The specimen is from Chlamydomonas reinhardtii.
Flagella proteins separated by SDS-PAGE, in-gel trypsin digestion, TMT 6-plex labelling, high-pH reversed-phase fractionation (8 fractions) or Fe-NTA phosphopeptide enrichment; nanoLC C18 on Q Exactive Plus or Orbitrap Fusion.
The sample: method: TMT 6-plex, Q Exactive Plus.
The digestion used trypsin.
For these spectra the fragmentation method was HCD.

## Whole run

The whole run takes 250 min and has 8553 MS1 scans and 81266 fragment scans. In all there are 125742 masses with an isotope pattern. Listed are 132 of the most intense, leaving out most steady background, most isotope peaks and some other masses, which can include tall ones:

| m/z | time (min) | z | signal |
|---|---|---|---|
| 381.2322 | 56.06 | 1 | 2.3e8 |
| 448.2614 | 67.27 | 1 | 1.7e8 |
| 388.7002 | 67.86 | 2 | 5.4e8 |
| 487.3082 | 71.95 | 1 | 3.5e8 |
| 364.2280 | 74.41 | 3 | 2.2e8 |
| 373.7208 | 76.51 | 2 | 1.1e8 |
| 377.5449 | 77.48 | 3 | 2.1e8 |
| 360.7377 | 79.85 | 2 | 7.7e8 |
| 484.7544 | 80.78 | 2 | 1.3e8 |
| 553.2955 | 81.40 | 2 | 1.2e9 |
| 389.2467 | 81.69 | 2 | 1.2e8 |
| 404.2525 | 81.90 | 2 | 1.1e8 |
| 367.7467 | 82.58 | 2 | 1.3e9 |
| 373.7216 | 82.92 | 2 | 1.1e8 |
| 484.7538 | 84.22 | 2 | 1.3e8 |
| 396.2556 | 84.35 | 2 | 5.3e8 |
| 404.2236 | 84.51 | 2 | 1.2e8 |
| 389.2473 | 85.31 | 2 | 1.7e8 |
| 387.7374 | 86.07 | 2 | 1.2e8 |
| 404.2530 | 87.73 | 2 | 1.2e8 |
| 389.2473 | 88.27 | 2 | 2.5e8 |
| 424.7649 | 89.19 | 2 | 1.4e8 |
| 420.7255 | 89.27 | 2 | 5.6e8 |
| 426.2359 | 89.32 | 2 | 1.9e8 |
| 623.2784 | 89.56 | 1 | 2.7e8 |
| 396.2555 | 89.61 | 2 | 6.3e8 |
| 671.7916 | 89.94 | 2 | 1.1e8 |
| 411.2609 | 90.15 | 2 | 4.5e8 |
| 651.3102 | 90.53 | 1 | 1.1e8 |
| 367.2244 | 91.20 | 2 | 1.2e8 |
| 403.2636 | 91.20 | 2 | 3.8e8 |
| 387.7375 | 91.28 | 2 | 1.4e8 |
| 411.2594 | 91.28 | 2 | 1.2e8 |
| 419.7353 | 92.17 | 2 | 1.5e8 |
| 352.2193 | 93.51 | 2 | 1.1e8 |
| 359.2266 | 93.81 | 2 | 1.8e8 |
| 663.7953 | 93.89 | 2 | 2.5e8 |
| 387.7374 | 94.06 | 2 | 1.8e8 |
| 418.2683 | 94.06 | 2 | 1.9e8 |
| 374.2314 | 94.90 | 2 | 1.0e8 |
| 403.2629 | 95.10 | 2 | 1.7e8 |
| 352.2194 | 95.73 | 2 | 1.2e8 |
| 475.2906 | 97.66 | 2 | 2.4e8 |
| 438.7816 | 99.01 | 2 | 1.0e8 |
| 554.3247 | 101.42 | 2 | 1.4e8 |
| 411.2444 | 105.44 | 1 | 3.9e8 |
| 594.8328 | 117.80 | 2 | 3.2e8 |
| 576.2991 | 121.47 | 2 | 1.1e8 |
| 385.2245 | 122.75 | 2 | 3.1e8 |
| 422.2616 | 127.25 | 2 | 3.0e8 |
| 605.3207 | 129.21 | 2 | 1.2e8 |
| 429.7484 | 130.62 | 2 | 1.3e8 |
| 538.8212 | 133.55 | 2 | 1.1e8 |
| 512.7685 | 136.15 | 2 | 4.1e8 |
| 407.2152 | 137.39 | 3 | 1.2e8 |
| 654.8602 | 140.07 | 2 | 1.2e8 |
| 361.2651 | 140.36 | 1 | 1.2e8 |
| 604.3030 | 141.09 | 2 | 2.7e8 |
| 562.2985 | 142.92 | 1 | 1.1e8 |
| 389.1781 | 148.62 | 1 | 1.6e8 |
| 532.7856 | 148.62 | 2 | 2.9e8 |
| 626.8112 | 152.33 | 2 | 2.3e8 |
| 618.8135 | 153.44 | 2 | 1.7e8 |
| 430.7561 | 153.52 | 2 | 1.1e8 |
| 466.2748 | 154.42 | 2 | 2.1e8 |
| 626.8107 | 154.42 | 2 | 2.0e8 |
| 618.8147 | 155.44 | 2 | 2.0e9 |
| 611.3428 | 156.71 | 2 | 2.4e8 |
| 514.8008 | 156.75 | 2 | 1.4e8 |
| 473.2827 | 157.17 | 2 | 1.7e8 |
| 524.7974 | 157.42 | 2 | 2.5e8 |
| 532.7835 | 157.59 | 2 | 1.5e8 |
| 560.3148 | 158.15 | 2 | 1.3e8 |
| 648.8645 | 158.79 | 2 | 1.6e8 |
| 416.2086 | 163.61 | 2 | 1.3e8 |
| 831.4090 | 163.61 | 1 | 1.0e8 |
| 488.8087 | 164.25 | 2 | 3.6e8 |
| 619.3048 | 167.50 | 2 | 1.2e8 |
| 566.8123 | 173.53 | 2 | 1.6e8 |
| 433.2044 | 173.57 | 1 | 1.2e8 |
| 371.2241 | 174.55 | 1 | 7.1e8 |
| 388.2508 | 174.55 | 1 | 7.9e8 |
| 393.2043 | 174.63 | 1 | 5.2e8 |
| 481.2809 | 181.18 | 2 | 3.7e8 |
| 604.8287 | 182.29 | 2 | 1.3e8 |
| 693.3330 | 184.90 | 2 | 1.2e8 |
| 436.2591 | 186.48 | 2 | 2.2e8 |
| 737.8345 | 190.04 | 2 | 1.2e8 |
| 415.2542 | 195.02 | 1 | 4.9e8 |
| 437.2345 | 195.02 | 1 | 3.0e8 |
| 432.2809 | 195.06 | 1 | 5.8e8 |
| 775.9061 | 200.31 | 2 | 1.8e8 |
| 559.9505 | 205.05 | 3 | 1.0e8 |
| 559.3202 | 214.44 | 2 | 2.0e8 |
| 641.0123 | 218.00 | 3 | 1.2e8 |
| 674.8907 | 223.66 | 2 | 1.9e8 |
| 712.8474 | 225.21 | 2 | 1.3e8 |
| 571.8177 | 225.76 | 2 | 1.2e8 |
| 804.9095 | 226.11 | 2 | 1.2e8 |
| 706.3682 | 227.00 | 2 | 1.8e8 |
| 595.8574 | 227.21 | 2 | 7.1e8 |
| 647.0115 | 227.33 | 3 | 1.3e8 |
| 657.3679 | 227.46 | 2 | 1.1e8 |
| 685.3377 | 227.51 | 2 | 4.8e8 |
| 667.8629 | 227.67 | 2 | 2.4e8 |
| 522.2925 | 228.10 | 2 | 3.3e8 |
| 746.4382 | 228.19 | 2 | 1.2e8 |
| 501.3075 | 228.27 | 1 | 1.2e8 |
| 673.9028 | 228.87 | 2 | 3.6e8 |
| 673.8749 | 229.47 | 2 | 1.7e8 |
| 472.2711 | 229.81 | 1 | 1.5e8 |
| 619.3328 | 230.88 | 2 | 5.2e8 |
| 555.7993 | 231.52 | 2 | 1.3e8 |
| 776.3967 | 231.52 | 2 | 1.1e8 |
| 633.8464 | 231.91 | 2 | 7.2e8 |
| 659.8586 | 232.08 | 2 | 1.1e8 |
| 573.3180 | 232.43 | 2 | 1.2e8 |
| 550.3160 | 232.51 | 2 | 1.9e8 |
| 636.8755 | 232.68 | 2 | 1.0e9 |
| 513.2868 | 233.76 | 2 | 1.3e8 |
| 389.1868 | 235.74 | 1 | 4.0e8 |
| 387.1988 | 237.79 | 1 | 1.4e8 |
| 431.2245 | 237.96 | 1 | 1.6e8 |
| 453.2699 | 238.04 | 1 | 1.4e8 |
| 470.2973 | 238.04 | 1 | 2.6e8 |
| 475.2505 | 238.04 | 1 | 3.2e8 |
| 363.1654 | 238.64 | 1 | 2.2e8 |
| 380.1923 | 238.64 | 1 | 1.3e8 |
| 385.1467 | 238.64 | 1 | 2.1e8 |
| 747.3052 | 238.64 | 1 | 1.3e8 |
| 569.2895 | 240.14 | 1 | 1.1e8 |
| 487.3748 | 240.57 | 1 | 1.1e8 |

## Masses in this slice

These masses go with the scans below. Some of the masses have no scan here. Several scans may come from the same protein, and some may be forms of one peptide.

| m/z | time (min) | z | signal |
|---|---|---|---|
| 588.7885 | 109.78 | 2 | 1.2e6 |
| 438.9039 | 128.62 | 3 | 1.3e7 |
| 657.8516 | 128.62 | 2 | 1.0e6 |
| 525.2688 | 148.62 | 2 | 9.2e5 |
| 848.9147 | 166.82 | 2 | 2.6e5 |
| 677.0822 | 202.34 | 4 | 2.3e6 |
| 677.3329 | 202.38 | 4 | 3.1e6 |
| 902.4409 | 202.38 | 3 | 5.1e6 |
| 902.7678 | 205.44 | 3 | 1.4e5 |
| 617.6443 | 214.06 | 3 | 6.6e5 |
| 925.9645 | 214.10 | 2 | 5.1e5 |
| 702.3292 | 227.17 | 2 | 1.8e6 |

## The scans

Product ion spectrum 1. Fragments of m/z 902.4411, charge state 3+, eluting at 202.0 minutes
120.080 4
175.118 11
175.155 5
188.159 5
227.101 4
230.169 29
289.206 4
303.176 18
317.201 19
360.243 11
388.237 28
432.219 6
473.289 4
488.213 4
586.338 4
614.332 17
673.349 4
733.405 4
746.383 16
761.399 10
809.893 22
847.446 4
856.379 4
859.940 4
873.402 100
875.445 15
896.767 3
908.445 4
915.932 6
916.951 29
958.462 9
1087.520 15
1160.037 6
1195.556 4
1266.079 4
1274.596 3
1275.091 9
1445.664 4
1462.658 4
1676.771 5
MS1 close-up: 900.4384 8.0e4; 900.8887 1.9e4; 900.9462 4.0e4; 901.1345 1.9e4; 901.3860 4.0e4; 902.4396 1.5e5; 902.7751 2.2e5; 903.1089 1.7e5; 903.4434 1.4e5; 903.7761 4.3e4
Best candidate: [TMT6plex]-SAPEFNPDGSEK[TMT6plex]DPQSEEQR
Est. probability: 99%
From: Flagellar associated protein (CHLRE_14g614850v5, A0A2K3CXH6)
Interpreted peaks:
873.402,y(7)
916.951,b(13)²⁺
230.169,cleaved tag
388.237,b(2)
809.893,y(12)²⁺
317.201,b(1)
303.176,y(2)
614.332,b(4)
875.445,b(6)
1087.520,b(8)
360.243,a(2)
175.118,y(1)
761.399,b(5)
432.219,y(3)
915.932,y(14)²⁺
847.446,a(6)
733.405,a(5)
227.101,PE internal
289.206,a(1)
908.445,b(13)-NH3²⁺
120.080,imm(F)
488.213,PEFN internal
586.338,a(4)
673.349,y(9)²⁺
473.289,K[TMT6plex]D internal
856.379,y(7)-NH3
896.767,precursor-NH3³⁺

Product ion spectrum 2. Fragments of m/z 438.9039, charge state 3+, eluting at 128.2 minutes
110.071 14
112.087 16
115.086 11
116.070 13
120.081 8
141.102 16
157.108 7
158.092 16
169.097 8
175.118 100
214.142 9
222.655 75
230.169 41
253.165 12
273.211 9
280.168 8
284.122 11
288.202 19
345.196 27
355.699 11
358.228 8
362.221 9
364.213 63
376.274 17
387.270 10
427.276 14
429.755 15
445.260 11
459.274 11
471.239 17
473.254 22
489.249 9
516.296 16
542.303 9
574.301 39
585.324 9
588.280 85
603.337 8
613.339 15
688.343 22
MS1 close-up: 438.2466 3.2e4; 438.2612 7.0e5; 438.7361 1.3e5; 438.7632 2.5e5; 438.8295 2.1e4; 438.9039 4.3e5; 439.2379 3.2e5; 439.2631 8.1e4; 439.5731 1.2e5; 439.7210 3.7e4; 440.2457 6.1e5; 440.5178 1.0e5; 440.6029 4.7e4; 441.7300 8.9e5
Best candidate: [TMT6plex]-DQDPADLRR
Est. probability: 99%
From: Flagellar associated protein (CHLRE_14g614850v5, A0A2K3CXH6)
Interpreted peaks:
175.118,y(1)
588.280,b(3)
222.655,y(3)²⁺
364.213,y(6)²⁺
230.169,cleaved tag
345.196,b(1)
473.254,b(2)
158.092,y(1)-NH3
112.087,imm(R-NH3)
141.102,PA-CO internal
613.339,y(5)-NH3
427.276,y(3)-NH3
284.122,DPA internal
445.260,a(2)
355.699,y(6)-NH3²⁺
542.303,y(4)-NH3
214.142,y(3)-NH3²⁺
280.168,y(4)²⁺
169.097,PA internal
157.108,y(1)-H2O

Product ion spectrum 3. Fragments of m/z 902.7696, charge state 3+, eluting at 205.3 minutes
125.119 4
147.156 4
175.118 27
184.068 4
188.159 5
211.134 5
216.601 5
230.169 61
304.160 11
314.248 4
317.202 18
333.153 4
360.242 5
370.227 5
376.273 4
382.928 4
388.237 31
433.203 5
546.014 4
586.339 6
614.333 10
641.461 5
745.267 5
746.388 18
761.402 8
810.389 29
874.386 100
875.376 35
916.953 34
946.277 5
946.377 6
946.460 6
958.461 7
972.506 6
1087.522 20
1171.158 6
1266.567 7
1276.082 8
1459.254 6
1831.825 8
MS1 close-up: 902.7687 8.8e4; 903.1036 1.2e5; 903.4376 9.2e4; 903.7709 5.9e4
Against scan 1, the neutral mass is about 0.99 Da heavier. Shared peaks include that scan's b(1), b(2), b(4), b(5), b(8), b(13)²⁺ and y(1). Moved by the same mass, divided by the ion's charge: that scan's y(2) to 304.160, y(3) to 433.203, y(7) to 874.386, y(12)²⁺ to 810.389.
Best candidate: [TMT6plex]-SAPEFNPDGSEK[TMT6plex]DPQSEEQ[Deamidated]R
Est. probability: 99%
From: Flagellar associated protein (CHLRE_14g614850v5, A0A2K3CXH6)
Interpreted peaks:
874.386,y(7)
230.169,cleaved tag
916.953,b(13)²⁺
388.237,b(2)
810.389,y(12)²⁺
175.118,y(1)
1087.522,b(8)
317.202,b(1)
304.160,y(2)
614.333,b(4)
761.402,b(5)
586.339,a(4)
972.506,b(7)
433.203,y(3)
370.227,b(2)-H2O
360.242,a(2)

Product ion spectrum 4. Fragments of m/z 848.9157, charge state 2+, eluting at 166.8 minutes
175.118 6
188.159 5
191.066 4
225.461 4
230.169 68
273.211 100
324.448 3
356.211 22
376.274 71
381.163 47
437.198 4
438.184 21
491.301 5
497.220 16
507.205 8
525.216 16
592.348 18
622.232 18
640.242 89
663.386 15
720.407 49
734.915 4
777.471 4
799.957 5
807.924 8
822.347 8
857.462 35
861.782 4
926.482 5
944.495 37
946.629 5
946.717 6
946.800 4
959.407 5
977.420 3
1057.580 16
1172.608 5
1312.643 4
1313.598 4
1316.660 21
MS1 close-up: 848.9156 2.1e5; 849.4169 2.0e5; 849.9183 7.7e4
Best candidate: [TMT6plex]-C[Trioxidation]GSDLSHGATDK[TMT6plex]
Est. probability: 90%
From: Flagellar associated protein (CHLRE_14g614850v5, A0A2K3CXH6)
Interpreted peaks:
640.242,b(4)
376.274,y(1)
230.169,cleaved tag
720.407,y(5)
381.163,b(1)
944.495,y(7)
857.462,y(6)
438.184,b(2)
1316.660,y(11)
622.232,b(4)-H2O
592.348,y(3)
525.216,b(3)
497.220,a(3)
1057.580,y(8)
663.386,y(4)
822.347,b(6)-H2O
507.205,b(3)-H2O
1172.608,y(9)
959.407,b(7)-H2O
926.482,y(7)-H2O
491.301,y(2)
977.420,b(7)

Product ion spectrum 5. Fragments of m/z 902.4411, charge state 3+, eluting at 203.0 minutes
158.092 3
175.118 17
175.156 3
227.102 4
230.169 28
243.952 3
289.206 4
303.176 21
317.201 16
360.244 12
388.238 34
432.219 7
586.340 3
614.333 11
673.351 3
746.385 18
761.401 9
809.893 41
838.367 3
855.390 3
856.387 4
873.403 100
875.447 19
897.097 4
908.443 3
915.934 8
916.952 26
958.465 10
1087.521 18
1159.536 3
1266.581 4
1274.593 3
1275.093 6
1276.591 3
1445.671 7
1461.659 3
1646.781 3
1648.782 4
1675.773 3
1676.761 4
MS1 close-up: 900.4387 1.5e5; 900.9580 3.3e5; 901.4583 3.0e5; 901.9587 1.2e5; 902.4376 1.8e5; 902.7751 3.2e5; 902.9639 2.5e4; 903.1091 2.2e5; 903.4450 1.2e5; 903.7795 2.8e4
The same precursor as scan 1. The peaks in common include scan 1's b(13)²⁺, y(1), y(2), y(3), y(7), y(9)²⁺, y(12)²⁺ and y(14)²⁺.
Best candidate: [TMT6plex]-SAPEFNPDGSEK[TMT6plex]DPQSEEQR
Est. probability: 99%
From: Flagellar associated protein (CHLRE_14g614850v5, A0A2K3CXH6)
Interpreted peaks:
873.403,y(7)
809.893,y(12)²⁺
388.238,b(2)
230.169,cleaved tag
916.952,b(13)²⁺
303.176,y(2)
875.447,b(6)
1087.521,b(8)
175.118,y(1)
317.201,b(1)
360.244,a(2)
614.333,b(4)
761.401,b(5)
915.934,y(14)²⁺
432.219,y(3)
227.102,PE internal
289.206,a(1)
1159.536,y(18)²⁺
855.390,y(7)-H2O
158.092,y(1)-NH3
673.351,y(9)²⁺
586.340,a(4)
908.443,b(13)-NH3²⁺

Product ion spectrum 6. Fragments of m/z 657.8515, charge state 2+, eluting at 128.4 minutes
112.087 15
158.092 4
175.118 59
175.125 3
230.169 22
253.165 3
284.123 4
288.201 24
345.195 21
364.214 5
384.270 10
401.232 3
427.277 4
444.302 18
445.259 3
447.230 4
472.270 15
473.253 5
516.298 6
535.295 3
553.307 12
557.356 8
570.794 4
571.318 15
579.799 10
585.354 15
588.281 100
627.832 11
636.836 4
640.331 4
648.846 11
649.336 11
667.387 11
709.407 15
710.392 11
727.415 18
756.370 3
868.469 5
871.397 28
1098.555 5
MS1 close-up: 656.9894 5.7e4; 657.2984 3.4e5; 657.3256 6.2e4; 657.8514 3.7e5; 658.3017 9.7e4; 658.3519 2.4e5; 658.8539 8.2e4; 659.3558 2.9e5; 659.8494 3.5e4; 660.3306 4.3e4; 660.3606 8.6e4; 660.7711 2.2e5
Same neutral mass as scan 2, in a different charge state and at about the same time. The peaks in common include scan 2's b(1), b(2), b(3), y(1) and y(6)²⁺.
Best candidate: [TMT6plex]-DQDPADLRR
Est. probability: 95%
From: Flagellar associated protein (CHLRE_14g614850v5, A0A2K3CXH6)
Interpreted peaks:
588.281,b(3)
175.118,y(1)
871.397,b(6)
230.169,cleaved tag
345.195,b(1)
727.415,y(6)
444.302,y(3)
709.407,y(6)-H2O
112.087,imm(R-NH3)
553.307,PADLR internal
648.846,precursor-H2O²⁺
649.336,precursor-NH3²⁺
710.392,y(6)-NH3
364.214,y(6)²⁺
473.253,b(2)
158.092,y(1)-NH3
427.277,y(3)-NH3
570.794,b(8)²⁺
284.123,DPA internal
756.370,b(5)
445.259,a(2)

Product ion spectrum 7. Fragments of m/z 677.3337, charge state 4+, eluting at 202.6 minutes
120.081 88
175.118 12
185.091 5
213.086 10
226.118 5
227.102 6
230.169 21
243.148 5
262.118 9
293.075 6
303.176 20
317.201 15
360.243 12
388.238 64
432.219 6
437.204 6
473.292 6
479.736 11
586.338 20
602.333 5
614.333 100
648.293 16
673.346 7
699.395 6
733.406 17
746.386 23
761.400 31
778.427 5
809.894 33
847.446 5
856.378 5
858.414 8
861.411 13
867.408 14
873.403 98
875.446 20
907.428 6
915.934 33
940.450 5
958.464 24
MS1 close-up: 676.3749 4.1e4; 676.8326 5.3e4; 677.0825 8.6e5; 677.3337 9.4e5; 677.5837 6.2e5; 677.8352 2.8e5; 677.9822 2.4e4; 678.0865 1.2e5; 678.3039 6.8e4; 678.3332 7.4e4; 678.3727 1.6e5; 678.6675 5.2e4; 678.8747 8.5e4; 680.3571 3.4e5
Best candidate: [TMT6plex]-SAPEFNPDGSEK[TMT6plex]DPQSEEQR isolated at M+1
Est. probability: 99%
From: Flagellar associated protein (CHLRE_14g614850v5, A0A2K3CXH6)
Interpreted peaks:
614.333,b(4)
873.403,y(7)
120.081,imm(F)
388.238,b(2)
809.894,y(12)²⁺
915.934,y(14)²⁺
761.400,b(5)
230.169,cleaved tag
303.176,y(2)
586.338,a(4)
875.446,b(6)
733.406,a(5)
648.293,y(5)
317.201,b(1)
867.408,y(13)²⁺
175.118,y(1)
360.243,a(2)
213.086,PD internal
262.118,FN internal
858.414,b(6)-NH3
673.346,y(9)²⁺
227.102,PE internal
473.292,K[TMT6plex]D internal
437.204,y(7)²⁺
432.219,y(3)
907.428,y(14)-NH3²⁺
226.118,PQ internal
847.446,a(6)
602.333,EK[TMT6plex]D internal
856.378,y(7)-NH3
185.091,PD-CO internal

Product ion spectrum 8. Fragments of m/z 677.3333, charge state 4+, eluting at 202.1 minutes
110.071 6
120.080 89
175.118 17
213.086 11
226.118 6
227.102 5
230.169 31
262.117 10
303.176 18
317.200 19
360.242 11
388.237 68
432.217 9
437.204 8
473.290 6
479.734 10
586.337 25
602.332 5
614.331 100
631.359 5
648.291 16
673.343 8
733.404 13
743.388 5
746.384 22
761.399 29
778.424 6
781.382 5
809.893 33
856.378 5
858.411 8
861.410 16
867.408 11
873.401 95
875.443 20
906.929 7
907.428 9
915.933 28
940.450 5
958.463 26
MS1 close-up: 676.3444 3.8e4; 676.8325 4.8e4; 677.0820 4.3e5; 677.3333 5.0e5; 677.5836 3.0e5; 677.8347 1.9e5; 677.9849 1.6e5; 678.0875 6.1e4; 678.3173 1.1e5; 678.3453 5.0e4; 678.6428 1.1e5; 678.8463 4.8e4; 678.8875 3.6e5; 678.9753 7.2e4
Best candidate: [TMT6plex]-SAPEFNPDGSEK[TMT6plex]DPQSEEQR isolated at M+1
Est. probability: 99%
From: Flagellar associated protein (CHLRE_14g614850v5, A0A2K3CXH6)
Interpreted peaks:
614.331,b(4)
873.401,y(7)
120.080,imm(F)
388.237,b(2)
809.893,y(12)²⁺
230.169,cleaved tag
761.399,b(5)
915.933,y(14)²⁺
586.337,a(4)
875.443,b(6)
317.200,b(1)
303.176,y(2)
175.118,y(1)
648.291,y(5)
733.404,a(5)
867.408,y(13)²⁺
213.086,PD internal
360.242,a(2)
262.117,FN internal
907.428,y(14)-H2O²⁺+i
432.217,y(3)
673.343,y(9)²⁺
437.204,y(7)²⁺
858.411,b(6)-NH3
906.929,y(14)-H2O²⁺
226.118,PQ internal
473.290,K[TMT6plex]D internal
781.382,y(11)²⁺
602.332,EK[TMT6plex]D internal
227.102,PE internal
743.388,b(5)-H2O
631.359,GSEK[TMT6plex] internal
856.378,y(7)-NH3

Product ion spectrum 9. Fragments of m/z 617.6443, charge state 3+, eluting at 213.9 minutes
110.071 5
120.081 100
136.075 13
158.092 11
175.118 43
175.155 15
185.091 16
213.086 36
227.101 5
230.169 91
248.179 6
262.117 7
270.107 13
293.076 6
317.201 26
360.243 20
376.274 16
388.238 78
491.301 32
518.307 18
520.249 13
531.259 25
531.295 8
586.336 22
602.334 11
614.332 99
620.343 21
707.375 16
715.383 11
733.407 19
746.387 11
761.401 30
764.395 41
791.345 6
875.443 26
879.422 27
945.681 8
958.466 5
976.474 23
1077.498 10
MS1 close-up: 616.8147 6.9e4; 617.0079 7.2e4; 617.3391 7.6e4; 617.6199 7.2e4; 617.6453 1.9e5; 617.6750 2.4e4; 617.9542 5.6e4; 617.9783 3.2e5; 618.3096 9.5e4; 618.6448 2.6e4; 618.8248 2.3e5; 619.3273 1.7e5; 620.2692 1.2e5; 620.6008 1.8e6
Against scan 1, the neutral mass is about 854.39 Da lighter. Recurring here: scan 1's b(1), b(2), b(4), b(5) and b(6).
Best candidate: [TMT6plex]-SAPEFNPDGSEK[TMT6plex]D
Est. probability: 99%
From: Flagellar associated protein (CHLRE_14g614850v5, A0A2K3CXH6)
Interpreted peaks:
120.081,imm(F)
614.332,b(4)
230.169,cleaved tag
388.238,b(2)
764.395,y(5)
213.086,PD internal
491.301,y(2)
761.401,b(5)
879.422,y(6)
317.201,b(1)
875.443,b(6)
976.474,y(7)
586.336,a(4)
620.343,y(3)
360.243,a(2)
733.407,a(5)
185.091,PD-CO internal
707.375,y(4)
270.107,PDG internal
746.387,y(5)-H2O
602.334,y(3)-H2O
262.117,FN internal
958.466,y(7)-H2O
227.101,PE internal

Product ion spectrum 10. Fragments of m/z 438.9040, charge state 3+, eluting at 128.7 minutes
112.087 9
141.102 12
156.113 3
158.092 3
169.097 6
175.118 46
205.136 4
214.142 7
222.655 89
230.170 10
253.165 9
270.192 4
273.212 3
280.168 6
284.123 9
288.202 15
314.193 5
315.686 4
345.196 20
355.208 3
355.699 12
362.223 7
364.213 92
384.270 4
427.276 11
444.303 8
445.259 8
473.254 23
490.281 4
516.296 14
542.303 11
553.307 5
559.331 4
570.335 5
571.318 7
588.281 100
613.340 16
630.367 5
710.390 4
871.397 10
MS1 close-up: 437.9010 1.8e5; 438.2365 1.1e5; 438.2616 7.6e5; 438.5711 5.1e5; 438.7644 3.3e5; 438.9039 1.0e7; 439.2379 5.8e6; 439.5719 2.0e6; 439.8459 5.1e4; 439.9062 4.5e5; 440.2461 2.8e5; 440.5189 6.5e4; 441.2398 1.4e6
Same precursor as scan 2. The peaks in common include that scan's b(1), b(2), b(3), y(1), y(3)²⁺, y(4)²⁺ and y(6)²⁺.
Best candidate: [TMT6plex]-DQDPADLRR
Est. probability: 99%
From: Flagellar associated protein (CHLRE_14g614850v5, A0A2K3CXH6)
Interpreted peaks:
588.281,b(3)
364.213,y(6)²⁺
222.655,y(3)²⁺
175.118,y(1)
473.254,b(2)
345.196,b(1)
613.340,y(5)-NH3
141.102,PA-CO internal
355.699,y(6)-NH3²⁺
427.276,y(3)-NH3
542.303,y(4)-NH3
230.170,cleaved tag
871.397,b(6)
284.123,DPA internal
112.087,imm(R-NH3)
445.259,a(2)
444.303,y(3)
214.142,y(3)-NH3²⁺
280.168,y(4)²⁺
169.097,PA internal
553.307,PADLR internal
314.193,y(2)-NH3
630.367,y(5)
315.686,y(5)²⁺
710.390,y(6)-NH3
270.192,LR internal
559.331,y(4)
158.092,y(1)-NH3
355.208,y(6)-H2O²⁺

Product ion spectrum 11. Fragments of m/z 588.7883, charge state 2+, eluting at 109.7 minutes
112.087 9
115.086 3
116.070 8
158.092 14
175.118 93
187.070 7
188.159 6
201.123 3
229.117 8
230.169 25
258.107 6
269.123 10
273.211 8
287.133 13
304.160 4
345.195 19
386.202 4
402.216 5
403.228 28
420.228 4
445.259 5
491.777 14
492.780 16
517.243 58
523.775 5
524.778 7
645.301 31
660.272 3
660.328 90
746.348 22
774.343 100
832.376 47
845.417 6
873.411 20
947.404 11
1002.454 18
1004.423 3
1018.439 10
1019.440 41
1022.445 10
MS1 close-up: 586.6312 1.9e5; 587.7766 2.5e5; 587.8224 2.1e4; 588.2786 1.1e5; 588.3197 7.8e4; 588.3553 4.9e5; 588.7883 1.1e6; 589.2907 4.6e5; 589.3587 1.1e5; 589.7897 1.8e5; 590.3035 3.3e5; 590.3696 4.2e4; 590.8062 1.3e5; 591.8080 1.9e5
Best candidate: [TMT6plex]-DGDAGEVER
Est. probability: 99%
From: Flagellar associated protein (CHLRE_14g614850v5, A0A2K3CXH6)
Interpreted peaks:
774.343,b(6)
175.118,y(1)
660.328,y(6)
517.243,b(3)
832.376,y(8)
645.301,b(5)
403.228,y(3)
230.169,cleaved tag
746.348,a(6)
873.411,b(7)
345.195,b(1)
1002.454,b(8)
158.092,y(1)-NH3
287.133,y(2)-NH3
112.087,imm(R-NH3)
229.117,EV internal
187.070,DA internal
845.417,a(7)
258.107,AGE internal
402.216,b(2)
304.160,y(2)
386.202,y(3)-NH3
201.123,EV-CO internal

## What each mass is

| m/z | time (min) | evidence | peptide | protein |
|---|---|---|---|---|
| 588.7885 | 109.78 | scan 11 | [TMT6plex]-DGDAGEVER | Flagellar associated protein (A0A2K3CXH6) |
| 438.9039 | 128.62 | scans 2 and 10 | [TMT6plex]-DQDPADLRR | Flagellar associated protein (A0A2K3CXH6) |
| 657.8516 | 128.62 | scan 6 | [TMT6plex]-DQDPADLRR | Flagellar associated protein (A0A2K3CXH6) |
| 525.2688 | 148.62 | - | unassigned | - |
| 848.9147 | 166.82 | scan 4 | [TMT6plex]-C[Trioxidation]GSDLSHGATDK[TMT6plex] | Flagellar associated protein (A0A2K3CXH6) |
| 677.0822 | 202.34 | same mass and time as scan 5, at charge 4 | [TMT6plex]-SAPEFNPDGSEK[TMT6plex]DPQSEEQR | Flagellar associated protein (A0A2K3CXH6) |
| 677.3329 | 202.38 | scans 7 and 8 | [TMT6plex]-SAPEFNPDGSEK[TMT6plex]DPQSEEQR isolated at M+1 | Flagellar associated protein (A0A2K3CXH6) |
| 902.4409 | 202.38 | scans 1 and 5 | [TMT6plex]-SAPEFNPDGSEK[TMT6plex]DPQSEEQR | Flagellar associated protein (A0A2K3CXH6) |
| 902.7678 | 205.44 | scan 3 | [TMT6plex]-SAPEFNPDGSEK[TMT6plex]DPQSEEQ[Deamidated]R | Flagellar associated protein (A0A2K3CXH6) |
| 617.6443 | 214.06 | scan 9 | [TMT6plex]-SAPEFNPDGSEK[TMT6plex]D | Flagellar associated protein (A0A2K3CXH6) |
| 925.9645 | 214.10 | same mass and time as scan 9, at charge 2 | [TMT6plex]-SAPEFNPDGSEK[TMT6plex]D | Flagellar associated protein (A0A2K3CXH6) |
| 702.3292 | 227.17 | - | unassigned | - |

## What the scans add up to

- Scans 1, 2, 3, 4, 5, 6, 7, 8, 9, 10 and 11: 5 peptides of Flagellar associated protein (CHLRE_14g614850v5, A0A2K3CXH6). These scans cover residues 8-36, 40-48 and 161-172 of its 2057 residues.